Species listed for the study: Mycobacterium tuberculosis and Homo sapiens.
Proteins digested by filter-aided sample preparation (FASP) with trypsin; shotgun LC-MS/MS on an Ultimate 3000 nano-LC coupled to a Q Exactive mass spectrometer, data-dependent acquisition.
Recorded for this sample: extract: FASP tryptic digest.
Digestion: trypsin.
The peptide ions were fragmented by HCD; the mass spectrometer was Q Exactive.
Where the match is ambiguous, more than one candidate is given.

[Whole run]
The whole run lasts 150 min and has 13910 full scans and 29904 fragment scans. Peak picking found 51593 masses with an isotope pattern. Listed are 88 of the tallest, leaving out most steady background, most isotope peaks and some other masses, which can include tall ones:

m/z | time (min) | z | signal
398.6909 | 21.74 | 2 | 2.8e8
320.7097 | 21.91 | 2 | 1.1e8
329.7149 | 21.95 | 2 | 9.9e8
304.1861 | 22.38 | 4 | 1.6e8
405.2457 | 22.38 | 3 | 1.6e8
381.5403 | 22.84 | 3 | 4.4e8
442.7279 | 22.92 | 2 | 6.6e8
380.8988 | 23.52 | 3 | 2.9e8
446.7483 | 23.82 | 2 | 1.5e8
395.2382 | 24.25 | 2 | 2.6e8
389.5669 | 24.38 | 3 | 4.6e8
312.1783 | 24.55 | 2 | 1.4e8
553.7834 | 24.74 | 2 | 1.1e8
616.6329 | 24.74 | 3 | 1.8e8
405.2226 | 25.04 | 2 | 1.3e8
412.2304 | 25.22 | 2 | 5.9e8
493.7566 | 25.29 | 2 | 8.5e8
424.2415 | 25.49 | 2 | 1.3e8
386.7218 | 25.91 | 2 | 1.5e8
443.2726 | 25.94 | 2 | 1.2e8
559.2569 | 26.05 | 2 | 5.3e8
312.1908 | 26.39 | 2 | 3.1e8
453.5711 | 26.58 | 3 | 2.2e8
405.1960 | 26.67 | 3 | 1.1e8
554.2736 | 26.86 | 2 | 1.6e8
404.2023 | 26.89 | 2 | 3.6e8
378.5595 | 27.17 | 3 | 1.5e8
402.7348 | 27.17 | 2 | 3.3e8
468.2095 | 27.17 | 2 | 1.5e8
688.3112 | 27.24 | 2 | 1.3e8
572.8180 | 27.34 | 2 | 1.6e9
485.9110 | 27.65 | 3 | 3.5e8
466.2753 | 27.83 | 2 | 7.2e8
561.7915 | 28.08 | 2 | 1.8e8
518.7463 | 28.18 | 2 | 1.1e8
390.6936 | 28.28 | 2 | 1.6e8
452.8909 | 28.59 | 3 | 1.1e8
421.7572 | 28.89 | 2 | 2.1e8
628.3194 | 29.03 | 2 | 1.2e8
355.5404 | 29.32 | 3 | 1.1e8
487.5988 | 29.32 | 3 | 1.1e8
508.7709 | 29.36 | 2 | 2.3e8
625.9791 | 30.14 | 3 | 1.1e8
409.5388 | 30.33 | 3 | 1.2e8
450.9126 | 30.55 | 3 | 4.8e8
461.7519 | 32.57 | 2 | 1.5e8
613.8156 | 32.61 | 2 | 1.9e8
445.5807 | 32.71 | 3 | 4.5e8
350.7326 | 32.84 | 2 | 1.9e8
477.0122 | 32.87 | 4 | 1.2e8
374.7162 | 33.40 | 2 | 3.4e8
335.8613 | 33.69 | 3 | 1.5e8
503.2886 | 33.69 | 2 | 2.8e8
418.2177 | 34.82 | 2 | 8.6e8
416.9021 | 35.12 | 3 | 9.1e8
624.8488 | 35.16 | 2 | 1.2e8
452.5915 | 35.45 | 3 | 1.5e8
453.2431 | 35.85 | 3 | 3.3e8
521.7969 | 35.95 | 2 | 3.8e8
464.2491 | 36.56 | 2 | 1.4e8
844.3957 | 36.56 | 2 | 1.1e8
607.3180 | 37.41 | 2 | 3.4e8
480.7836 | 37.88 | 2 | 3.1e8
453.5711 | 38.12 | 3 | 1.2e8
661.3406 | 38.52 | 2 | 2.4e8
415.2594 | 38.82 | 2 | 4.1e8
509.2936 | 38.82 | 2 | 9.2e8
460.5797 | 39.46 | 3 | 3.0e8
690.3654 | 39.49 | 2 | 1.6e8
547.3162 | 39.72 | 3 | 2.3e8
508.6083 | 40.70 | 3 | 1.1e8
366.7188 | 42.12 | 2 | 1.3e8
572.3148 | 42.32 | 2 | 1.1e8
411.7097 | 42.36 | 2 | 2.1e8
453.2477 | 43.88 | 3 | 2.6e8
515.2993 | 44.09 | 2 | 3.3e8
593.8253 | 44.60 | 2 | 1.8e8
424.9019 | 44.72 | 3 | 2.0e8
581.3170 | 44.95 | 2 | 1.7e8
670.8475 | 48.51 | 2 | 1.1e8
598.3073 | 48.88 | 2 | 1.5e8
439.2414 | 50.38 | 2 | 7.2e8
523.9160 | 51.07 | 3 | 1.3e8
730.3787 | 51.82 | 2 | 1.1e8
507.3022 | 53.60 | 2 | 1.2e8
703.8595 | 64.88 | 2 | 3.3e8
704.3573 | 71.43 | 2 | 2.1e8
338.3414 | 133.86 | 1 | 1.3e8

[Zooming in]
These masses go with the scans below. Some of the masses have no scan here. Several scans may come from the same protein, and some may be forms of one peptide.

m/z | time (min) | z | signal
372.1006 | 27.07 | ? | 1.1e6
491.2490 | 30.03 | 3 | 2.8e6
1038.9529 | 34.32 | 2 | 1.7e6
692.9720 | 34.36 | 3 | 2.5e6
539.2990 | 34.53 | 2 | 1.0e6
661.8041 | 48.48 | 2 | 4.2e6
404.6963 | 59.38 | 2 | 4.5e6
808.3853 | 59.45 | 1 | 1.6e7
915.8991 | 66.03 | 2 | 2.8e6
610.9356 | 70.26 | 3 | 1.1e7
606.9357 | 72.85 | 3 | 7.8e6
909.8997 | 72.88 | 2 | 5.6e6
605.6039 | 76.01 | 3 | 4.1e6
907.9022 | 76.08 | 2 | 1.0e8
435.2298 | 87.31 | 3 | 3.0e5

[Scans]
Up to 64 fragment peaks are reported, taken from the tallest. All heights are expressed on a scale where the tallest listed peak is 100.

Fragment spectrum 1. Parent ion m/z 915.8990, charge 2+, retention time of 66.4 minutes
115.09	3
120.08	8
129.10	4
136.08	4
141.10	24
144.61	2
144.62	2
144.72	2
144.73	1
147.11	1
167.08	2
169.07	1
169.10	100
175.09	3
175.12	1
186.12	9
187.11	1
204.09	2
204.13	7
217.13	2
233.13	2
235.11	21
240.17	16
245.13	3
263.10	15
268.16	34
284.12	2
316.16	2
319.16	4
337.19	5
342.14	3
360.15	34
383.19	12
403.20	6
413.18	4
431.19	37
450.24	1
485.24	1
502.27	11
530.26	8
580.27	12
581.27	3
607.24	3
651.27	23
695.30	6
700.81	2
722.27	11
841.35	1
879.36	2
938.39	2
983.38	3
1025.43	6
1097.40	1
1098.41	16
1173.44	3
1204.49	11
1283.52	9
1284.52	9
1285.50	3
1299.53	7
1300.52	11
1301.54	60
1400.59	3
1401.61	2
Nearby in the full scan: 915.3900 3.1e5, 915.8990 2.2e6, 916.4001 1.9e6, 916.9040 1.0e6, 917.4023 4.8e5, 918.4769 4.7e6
Fragment matches: internal PA at 169.10, y11+ at 1301.54, b4+ at 431.19, b3+ at 360.15, internal PAV at 268.16, internal PA-CO at 141.10, y11++ at 651.27, a2+ at 235.11, b2+ at 263.10, y5+ at 580.27, internal P[Oxidation]YSGWD at 722.27, a5+ at 502.27, y2-H2O+ at 186.12, y11-NH3+ at 1284.52, y11-H2O+ at 1283.52, b5+ at 530.26, Imm-F at 120.08, y2+ at 204.13, a4+ at 403.20, y9+ at 1025.43, y6+ at 695.30, b4-H2O+ at 413.18, y3+ at 319.16, y1-H2O+ at 129.10, Imm-Y at 136.08, b3-H2O+ at 342.14, internal FP at 245.13, y8+ at 938.39, internal FP-CO at 217.13, internal FPA at 316.16, y2-NH3+ at 187.11, y1+ at 147.11
Ranking:
* DFPAVP[Oxidation]YSGWDFNDGK 30%
* DFPAVPYSGW[Oxidation]DFNDGK 20%
Positional isomers that this scan does not fully resolve.
Source protein: Alpha-amylase 1A (AMY1A, P0DUB6) (or a close relative), if the peptide is right

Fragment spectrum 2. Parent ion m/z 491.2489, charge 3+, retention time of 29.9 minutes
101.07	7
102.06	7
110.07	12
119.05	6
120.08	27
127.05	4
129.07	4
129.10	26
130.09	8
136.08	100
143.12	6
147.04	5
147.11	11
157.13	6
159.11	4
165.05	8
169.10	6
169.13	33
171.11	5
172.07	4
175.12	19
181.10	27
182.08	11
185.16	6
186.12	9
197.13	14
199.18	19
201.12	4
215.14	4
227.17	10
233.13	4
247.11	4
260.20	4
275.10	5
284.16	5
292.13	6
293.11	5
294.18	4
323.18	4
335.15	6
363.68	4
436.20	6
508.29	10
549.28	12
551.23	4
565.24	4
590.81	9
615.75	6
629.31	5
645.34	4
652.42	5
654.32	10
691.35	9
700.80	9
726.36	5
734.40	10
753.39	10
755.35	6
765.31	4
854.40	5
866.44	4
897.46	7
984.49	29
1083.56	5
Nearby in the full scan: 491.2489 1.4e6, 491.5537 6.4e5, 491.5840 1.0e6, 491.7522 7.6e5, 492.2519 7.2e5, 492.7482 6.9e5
Fragment matches: Imm-Y at 136.08, y7+ at 984.49, y1+ at 175.12, y4+ at 549.28, y5+ at 734.40, y9++ at 590.81, y6+ at 897.46, Imm-Q at 101.07, b2+ at 292.13, y3+ at 436.20, y8+ at 1083.56, b2-NH3+ at 275.10, internal PVS at 284.16
Ranking:
* YQPVSYK[Carbamidomethyl]LC[Carbamidomethyl]TR 75%
Source protein: Alpha-amylase 1A (AMY1A, P0DUB6) (or a close relative), if the peptide is right

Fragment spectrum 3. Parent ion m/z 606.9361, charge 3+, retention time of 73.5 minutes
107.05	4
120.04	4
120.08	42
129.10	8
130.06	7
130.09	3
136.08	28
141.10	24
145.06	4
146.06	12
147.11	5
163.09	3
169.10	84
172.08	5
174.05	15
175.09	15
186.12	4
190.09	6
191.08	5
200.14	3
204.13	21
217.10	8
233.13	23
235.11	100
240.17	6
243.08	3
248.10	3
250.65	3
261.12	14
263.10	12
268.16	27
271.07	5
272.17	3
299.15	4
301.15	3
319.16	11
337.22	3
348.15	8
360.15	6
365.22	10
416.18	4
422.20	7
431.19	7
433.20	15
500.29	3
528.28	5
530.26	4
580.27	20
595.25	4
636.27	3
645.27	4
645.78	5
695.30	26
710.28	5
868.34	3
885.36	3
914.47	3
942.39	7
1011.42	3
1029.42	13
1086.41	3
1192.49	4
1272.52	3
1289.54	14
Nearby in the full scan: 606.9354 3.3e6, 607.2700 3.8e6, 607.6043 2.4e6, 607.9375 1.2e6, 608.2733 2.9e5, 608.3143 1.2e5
Fragment matches: a2+ at 235.11, internal PA at 169.10, Imm-F at 120.08, Imm-Y at 136.08, internal PAV at 268.16, y6+ at 695.30, internal PA-CO at 141.10, internal PY-CO at 233.13, y2+ at 204.13, y5+ at 580.27, y4+ at 433.20, y11+ at 1289.54, internal PY at 261.12, y9+ at 1029.42, b2+ at 263.10, y3+ at 319.16, internal PAVP at 365.22, y6++ at 348.15, y1-H2O+ at 129.10, y8+ at 942.39, b4+ at 431.19, b3+ at 360.15, y11++ iso1 at 645.78, y1+ at 147.11, internal PAVPY at 528.28, internal PYSGW[Trp->Kynurenin]D at 710.28, y10+ at 1192.49, internal SG at 145.06, b5+ at 530.26, y11++ at 645.27, y4-NH3+ at 416.18, internal PYSGW[Trp->Kynurenin] at 595.25, y2-H2O+ at 186.12, y1-NH3+ at 130.09, internal GW[Trp->Kynurenin] at 248.10, y7+ at 885.36, y11-NH3+ at 1272.52, y9-H2O+ at 1011.42, y7-NH3+ at 868.34, y11-H2O++ at 636.27, y3-H2O+ at 301.15
Ranking:
* DFPAVPYSGW[Trp->Kynurenin]DFNDGK 90%
Source protein: Alpha-amylase 1A (AMY1A, P0DUB6) (or a close relative)

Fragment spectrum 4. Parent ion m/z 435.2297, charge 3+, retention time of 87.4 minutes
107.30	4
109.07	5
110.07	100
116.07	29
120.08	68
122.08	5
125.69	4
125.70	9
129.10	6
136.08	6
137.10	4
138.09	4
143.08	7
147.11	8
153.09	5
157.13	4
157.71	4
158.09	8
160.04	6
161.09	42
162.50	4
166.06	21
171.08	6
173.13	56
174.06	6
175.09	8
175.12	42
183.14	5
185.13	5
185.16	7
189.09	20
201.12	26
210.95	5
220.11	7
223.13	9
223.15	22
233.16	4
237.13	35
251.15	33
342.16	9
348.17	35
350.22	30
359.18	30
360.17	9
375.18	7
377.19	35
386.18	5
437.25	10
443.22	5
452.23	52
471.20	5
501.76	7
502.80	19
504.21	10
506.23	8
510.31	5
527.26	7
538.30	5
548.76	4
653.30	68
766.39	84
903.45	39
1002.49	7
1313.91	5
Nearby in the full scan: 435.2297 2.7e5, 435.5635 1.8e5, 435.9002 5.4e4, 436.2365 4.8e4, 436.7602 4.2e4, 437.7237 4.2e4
Fragment matches: Imm-H at 110.07, y5+ at 766.39, Imm-F at 120.08, y4+ at 653.30, internal SI-CO at 173.13, y6++ at 452.23, y1+ at 175.12, a2+ at 161.09, y6+ at 903.45, y2+ at 377.19, internal VH at 237.13, internal HL at 251.15, y2-H2O+ at 359.18, internal IVH at 350.22, internal SI at 201.12, internal HL-CO at 223.15, b2+ at 189.09, internal SIVH at 437.25, y2-NH3+ at 360.17, y1-NH3+ at 158.09, y3+ at 506.23, y7++ at 501.76, internal HLFE at 527.26, b2-H2O+ at 171.08, b5+ at 538.30, y6-H2O++ at 443.22
Ranking:
* TSIVHLFEW[Oxidation]R 90%
Source protein: Alpha-amylase 1A (AMY1A, P0DUB6) (or a close relative)

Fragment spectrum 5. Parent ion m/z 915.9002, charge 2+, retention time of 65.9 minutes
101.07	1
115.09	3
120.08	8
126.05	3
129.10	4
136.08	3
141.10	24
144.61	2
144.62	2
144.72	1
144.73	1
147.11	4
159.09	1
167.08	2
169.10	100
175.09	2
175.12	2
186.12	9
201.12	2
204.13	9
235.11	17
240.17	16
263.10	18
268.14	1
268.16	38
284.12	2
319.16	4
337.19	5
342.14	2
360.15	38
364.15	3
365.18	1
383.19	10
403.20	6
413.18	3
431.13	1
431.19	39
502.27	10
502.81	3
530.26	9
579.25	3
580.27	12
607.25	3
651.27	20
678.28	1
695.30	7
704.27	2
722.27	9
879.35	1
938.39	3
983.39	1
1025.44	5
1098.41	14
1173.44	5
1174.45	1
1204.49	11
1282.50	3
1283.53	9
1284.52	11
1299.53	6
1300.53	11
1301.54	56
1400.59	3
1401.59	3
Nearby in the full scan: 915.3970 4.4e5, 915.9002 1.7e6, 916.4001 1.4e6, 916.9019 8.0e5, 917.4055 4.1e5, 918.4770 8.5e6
Fragment matches: internal PA at 169.10, y11+ at 1301.54, b4+ at 431.19, b3+ at 360.15, internal PAV at 268.16, internal PA-CO at 141.10, y11++ at 651.27, b2+ at 263.10, a2+ at 235.11, y5+ at 580.27, y11-NH3+ at 1284.52, a5+ at 502.27, internal P[Oxidation]YSGWD at 722.27, b5+ at 530.26, y11-H2O+ at 1283.53, y2-H2O+ at 186.12, y2+ at 204.13, Imm-F at 120.08, y6+ at 695.30, a4+ at 403.20, y9+ at 1025.44, y1-H2O+ at 129.10, y1+ at 147.11, y3+ at 319.16, b4-H2O+ at 413.18, y8+ at 938.39, internal P[Oxidation]YSGW at 607.25, internal P[Oxidation]YS at 364.15, Imm-Y at 136.08, b3-H2O+ at 342.14, Imm-W at 159.09, y6-NH3+ at 678.28
Ranking:
* DFPAVP[Oxidation]YSGWDFNDGK 25%
* DFPAVPYSGW[Oxidation]DFNDGK 25%
Positional isomers that this scan does not fully resolve.
Source protein: Alpha-amylase 1A (AMY1A, P0DUB6) (or a close relative), if the peptide is right

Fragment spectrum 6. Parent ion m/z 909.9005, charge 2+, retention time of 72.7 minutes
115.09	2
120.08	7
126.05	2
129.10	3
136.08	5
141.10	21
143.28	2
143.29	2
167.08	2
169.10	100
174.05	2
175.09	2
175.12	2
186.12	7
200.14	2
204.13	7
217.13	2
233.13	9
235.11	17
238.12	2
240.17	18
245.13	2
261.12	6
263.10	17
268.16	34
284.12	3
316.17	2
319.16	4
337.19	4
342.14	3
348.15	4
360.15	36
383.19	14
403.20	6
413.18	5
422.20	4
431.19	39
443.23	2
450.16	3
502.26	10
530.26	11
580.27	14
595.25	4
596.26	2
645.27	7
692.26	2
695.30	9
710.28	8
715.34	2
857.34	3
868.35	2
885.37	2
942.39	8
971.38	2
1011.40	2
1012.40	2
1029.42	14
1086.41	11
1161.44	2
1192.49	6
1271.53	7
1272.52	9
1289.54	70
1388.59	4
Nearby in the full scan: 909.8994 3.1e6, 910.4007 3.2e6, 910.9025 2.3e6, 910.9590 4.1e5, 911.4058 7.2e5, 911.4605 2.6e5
The same neutral mass as scan 3, at another charge. Recurring here: scan 3's y5+, y6+, y7+, y8+, y9+, y10+, y11+ and y11++.
Fragment matches: internal PA at 169.10, y11+ at 1289.54, b4+ at 431.19, b3+ at 360.15, internal PAV at 268.16, internal PA-CO at 141.10, a2+ at 235.11, b2+ at 263.10, y5+ at 580.27, y9+ at 1029.42, b5+ at 530.26, a5+ at 502.26, internal PY-CO at 233.13, y11-NH3+ at 1272.52, y6+ at 695.30, internal PYSGW[Trp->Kynurenin]D at 710.28, y8+ at 942.39, y11++ at 645.27, Imm-F at 120.08, y11-H2O+ at 1271.53, y2+ at 204.13, y2-H2O+ at 186.12, y10+ at 1192.49, internal PY at 261.12, a4+ at 403.20, b4-H2O+ at 413.18, Imm-Y at 136.08, internal PYSGW[Trp->Kynurenin] at 595.25, internal PYS at 348.15, y3+ at 319.16, b3-H2O+ at 342.14, y1-H2O+ at 129.10, internal SGW[Trp->Kynurenin]D at 450.16, y9-NH3+ at 1012.40, y7+ at 885.37, y7-NH3+ at 868.35, internal FP at 245.13, internal FPA at 316.17, internal FP-CO at 217.13
Ranking:
* DFPAVPYSGW[Trp->Kynurenin]DFNDGK 90%
Source protein: Alpha-amylase 1A (AMY1A, P0DUB6) (or a close relative)

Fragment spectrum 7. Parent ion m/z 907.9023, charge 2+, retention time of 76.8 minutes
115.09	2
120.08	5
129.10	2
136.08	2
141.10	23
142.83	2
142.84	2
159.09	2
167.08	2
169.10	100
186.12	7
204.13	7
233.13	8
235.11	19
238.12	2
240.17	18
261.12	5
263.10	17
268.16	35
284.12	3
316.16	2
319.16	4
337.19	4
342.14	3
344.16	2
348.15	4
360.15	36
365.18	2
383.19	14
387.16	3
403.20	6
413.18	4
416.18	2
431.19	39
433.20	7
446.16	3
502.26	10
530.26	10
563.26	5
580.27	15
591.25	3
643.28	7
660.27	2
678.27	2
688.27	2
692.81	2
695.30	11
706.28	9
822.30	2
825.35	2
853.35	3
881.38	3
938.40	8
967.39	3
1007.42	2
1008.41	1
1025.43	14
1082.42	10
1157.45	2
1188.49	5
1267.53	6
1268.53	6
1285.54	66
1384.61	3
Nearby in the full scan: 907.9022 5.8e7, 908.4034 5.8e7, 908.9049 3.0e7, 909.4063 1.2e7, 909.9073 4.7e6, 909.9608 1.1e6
Compared with scan 6, this peptide measures about 4.00 Da lighter. The peaks in common include scan 6's b2+, b3+, b4+, b5+, y2+, y3+, y5+ and y6+. Moved by the same mass: scan 6's y7+ to 881.38, y8+ to 938.40, y9+ to 1025.43, y10+ to 1188.49, y11+ to 1285.54.
Fragment matches: internal PA at 169.10, y11+ at 1285.54, b4+ at 431.19, b3+ at 360.15, internal PAV at 268.16, internal PA-CO at 141.10, a2+ at 235.11, b2+ at 263.10, y5+ at 580.27, y9+ at 1025.43, y6+ at 695.30, a5+ at 502.26, b5+ at 530.26, internal PYSGWD at 706.28, y8+ at 938.40, internal PY-CO at 233.13, y11++ at 643.28, y4+ at 433.20, y2+ at 204.13, y2-H2O+ at 186.12, y11-NH3+ at 1268.53, a4+ at 403.20, y11-H2O+ at 1267.53, y10+ at 1188.49, Imm-F at 120.08, internal PY at 261.12, b4-H2O+ at 413.18, y3+ at 319.16, internal PYS at 348.15, y7+ at 881.38, internal SGWD at 446.16, internal PYSGW at 591.25, y12+ at 1384.61, b3-H2O+ at 342.14, y6-NH3+ at 678.27, Imm-W at 159.09, internal FPA at 316.16, y1-H2O+ at 129.10, y12++ at 692.81, Imm-Y at 136.08, y4-NH3+ at 416.18, y9-H2O+ at 1007.42, y9-NH3+ at 1008.41
Ranking:
* DFPAVPYSGWDFNDGK 99%
Source protein: Alpha-amylase 1A (AMY1A, P0DUB6) (or a close relative)

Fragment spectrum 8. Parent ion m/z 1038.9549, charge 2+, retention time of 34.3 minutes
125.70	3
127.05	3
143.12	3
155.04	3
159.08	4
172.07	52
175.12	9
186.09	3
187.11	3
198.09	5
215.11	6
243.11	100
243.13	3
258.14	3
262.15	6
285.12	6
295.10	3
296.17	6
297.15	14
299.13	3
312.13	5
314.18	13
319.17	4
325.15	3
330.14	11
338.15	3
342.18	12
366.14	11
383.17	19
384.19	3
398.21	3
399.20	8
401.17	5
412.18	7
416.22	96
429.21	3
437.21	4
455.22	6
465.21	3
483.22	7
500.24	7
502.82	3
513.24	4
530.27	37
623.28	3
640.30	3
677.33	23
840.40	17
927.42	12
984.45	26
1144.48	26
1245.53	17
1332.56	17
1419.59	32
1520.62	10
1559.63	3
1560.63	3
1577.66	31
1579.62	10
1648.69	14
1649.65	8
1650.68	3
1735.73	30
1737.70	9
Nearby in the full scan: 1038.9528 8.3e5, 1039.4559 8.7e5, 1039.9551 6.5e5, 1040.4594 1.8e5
Fragment matches: b3+ at 243.11, y4+ at 416.22, b2+ at 172.07, y5+ at 530.27, y13+ at 1419.59, y15+ at 1577.66, y17+ at 1735.73, y9+ at 984.45, y10+ at 1144.48, y6+ at 677.33, y11+ at 1245.53, y12+ at 1332.56, y7+ at 840.40, y16+ at 1648.69, a4+ at 314.18, b4+ at 342.18, y1+ at 175.12, y4-NH3+ at 399.20, b6-NH3+ at 483.22, b6+ at 500.24, b5-NH3+ at 412.18, y2+ at 262.15, a3+ at 215.11, internal SA at 159.08, y5-NH3+ at 513.24, y3+ at 319.17, b2-NH3+ at 155.04, b5+ at 429.21, internal VS at 187.11, b8-H2O+ at 640.30, y15-NH3+ at 1560.63, internal AVS at 258.14, y4-H2O+ at 398.21, internal NA at 186.09, b4-NH3+ at 325.15
Ranking:
* GNAVSAGTSSTC[Carbamidomethyl]GSYFNPGSR 99%
Source protein: Alpha-amylase 1A (AMY1A, P0DUB6) (or a close relative)

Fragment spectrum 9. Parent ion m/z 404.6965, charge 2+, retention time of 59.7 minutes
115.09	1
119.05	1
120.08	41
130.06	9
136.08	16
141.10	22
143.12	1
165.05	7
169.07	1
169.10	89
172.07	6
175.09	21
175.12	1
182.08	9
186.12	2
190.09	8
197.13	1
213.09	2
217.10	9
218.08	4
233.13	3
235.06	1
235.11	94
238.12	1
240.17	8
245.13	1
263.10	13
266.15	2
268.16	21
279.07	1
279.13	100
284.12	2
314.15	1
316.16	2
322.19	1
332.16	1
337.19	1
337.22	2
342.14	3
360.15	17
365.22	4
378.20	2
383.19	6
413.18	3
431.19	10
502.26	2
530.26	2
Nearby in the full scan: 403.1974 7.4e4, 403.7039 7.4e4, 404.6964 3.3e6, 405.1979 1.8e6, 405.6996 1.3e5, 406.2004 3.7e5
Against scan 7, this peptide measures about 1006.41 Da lighter. Shared peaks include that scan's b2+, b3+, b4+ and b5+. Shifted by that mass: scan 7's y10+ to 182.08 (y1+ here), y11+ to 279.13 (y2+ here), y12+ to 378.20 (y3+ here).
Fragment matches: y2+ at 279.13, a2+ at 235.11, internal PA at 169.10, Imm-F at 120.08, internal PA-CO at 141.10, internal PAV at 268.16, b3+ at 360.15, Imm-Y at 136.08, b2+ at 263.10, b4+ at 431.19, y1+ at 182.08, internal PAVP at 365.22, b4-H2O+ at 413.18, b3-H2O+ at 342.14, a5+ at 502.26, y3+ at 378.20, b5+ at 530.26, internal FPA at 316.16, internal VP at 197.13, a3+ at 332.16, internal FP at 245.13
Ranking:
* DFPAVPY 95%
Source protein: Alpha-amylase 1A (AMY1A, P0DUB6) (or a close relative)

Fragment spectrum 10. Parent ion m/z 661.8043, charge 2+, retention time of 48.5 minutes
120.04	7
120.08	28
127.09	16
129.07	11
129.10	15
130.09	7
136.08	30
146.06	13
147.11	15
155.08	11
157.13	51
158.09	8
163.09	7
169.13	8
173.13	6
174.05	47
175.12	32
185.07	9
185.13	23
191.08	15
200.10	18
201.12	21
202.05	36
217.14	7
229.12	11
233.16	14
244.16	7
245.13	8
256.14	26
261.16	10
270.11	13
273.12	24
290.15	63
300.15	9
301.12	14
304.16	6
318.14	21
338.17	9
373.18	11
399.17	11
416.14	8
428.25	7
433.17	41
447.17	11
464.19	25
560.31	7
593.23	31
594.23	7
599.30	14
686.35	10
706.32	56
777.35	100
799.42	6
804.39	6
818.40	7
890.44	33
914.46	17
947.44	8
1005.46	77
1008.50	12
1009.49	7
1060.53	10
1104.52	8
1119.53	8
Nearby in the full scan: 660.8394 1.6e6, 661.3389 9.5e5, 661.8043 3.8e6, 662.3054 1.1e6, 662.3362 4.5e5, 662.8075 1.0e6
Fragment matches: y6+ at 777.35, y8+ at 1005.46, a2+ at 290.15, y5+ at 706.32, internal IA-CO at 157.13, b3+ at 433.17, y7+ at 890.44, y1+ at 175.12, y4+ at 593.23, y3+ at 464.19, internal IA at 185.13, b2+ at 318.14, internal DI-CO at 201.12, a1+ at 191.08, y3-NH3+ at 447.17, internal DI at 229.12, internal DIA at 300.15, y9+ at 1104.52, y1-NH3+ at 158.09, y2+ at 304.16
Ranking:
* W[Dioxidation]VDIALEC[Carbamidomethyl]ER 90%
Source protein: Alpha-amylase 1A (AMY1A, P0DUB6) (or a close relative)

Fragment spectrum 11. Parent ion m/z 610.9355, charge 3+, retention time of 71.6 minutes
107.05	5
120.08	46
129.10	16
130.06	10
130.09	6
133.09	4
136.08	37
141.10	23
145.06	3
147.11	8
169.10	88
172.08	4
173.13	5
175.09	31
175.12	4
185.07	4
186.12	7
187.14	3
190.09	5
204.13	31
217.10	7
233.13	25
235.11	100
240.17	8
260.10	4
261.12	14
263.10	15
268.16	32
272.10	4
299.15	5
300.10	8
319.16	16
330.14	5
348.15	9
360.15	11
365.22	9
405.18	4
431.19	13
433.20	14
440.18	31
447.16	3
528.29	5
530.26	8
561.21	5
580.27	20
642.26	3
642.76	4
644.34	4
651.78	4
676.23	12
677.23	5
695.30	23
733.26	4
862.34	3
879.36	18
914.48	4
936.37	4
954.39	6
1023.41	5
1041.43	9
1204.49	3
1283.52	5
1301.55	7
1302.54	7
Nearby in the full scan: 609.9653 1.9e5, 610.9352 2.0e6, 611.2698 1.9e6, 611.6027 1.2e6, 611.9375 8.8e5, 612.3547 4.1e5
Compared with scan 7, the neutral mass is about 15.99 Da heavier. The peaks in common include that scan's b3+, b4+, b5+, y2+, y3+, y4+, y5+ and y6+. Shifted by that mass: that scan's y8+ to 954.39, y9+ to 1041.43, y10+ to 1204.49, y11+ to 1301.55.
Fragment matches: a2+ at 235.11, internal PA at 169.10, Imm-F at 120.08, Imm-Y at 136.08, internal PAV at 268.16, y2+ at 204.13, y7-H2O++ at 440.18, internal PY-CO at 233.13, internal PA-CO at 141.10, y6+ at 695.30, y5+ at 580.27, y7-H2O+ at 879.36, y1-H2O+ at 129.10, y3+ at 319.16, b2+ at 263.10, internal PY at 261.12, y4+ at 433.20, b4+ at 431.19, b3+ at 360.15, internal PAVP at 365.22, y6++ at 348.15, y9+ at 1041.43, y1+ at 147.11, b5+ at 530.26, y2-H2O+ at 186.12, y11+ at 1301.55, y8+ at 954.39, y1-NH3+ at 130.09, y9-H2O+ at 1023.41, y11-H2O+ at 1283.52, internal PYSG at 405.18, y11-NH3++ at 642.76, y8-H2O+ at 936.37, internal GW[Oxidation] at 260.10, y11-H2O++ at 642.26, y10+ at 1204.49, internal SG at 145.06
Ranking:
* DFPAVPYSGW[Oxidation]DFNDGK 75%
Source protein: Alpha-amylase 1A (AMY1A, P0DUB6) (or a close relative), if the peptide is right

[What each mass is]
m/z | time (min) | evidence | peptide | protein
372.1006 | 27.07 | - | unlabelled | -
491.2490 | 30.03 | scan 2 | YQPVSYK[Carbamidomethyl]LC[Carbamidomethyl]TR (uncertain) | AMY1A (or a close relative), if the peptide is right
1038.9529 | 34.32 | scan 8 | GNAVSAGTSSTC[Carbamidomethyl]GSYFNPGSR | AMY1A (or a close relative)
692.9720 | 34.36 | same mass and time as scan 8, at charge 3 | GNAVSAGTSSTC[Carbamidomethyl]GSYFNPGSR | AMY1A (or a close relative)
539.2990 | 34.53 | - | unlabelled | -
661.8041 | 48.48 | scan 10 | W[Dioxidation]VDIALEC[Carbamidomethyl]ER | AMY1A (or a close relative)
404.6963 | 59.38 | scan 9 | DFPAVPY | AMY1A (or a close relative)
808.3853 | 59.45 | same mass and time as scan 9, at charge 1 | DFPAVPY | AMY1A (or a close relative)
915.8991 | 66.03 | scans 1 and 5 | DFPAVP[Oxidation]YSGWDFNDGK (only a guess) | AMY1A (or a close relative), if the peptide is right
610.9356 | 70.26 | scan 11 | DFPAVPYSGW[Oxidation]DFNDGK (uncertain) | AMY1A (or a close relative), if the peptide is right
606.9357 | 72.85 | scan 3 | DFPAVPYSGW[Trp->Kynurenin]DFNDGK | AMY1A (or a close relative)
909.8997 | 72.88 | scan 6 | DFPAVPYSGW[Trp->Kynurenin]DFNDGK | AMY1A (or a close relative)
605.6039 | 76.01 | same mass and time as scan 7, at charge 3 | DFPAVPYSGWDFNDGK | AMY1A (or a close relative)
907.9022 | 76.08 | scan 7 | DFPAVPYSGWDFNDGK | AMY1A (or a close relative)
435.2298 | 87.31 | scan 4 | TSIVHLFEW[Oxidation]R | AMY1A (or a close relative)

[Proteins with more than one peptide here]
- Scans 3, 4, 6, 7, 8, 9 and 10: 5 peptides of Alpha-amylase 1A (AMY1A, P0DUB6). These scans cover residues 26-45 and 119-155 of its 511 residues. Each could also come from a close relative. Scans 1, 2, 5 and 11 may belong here too.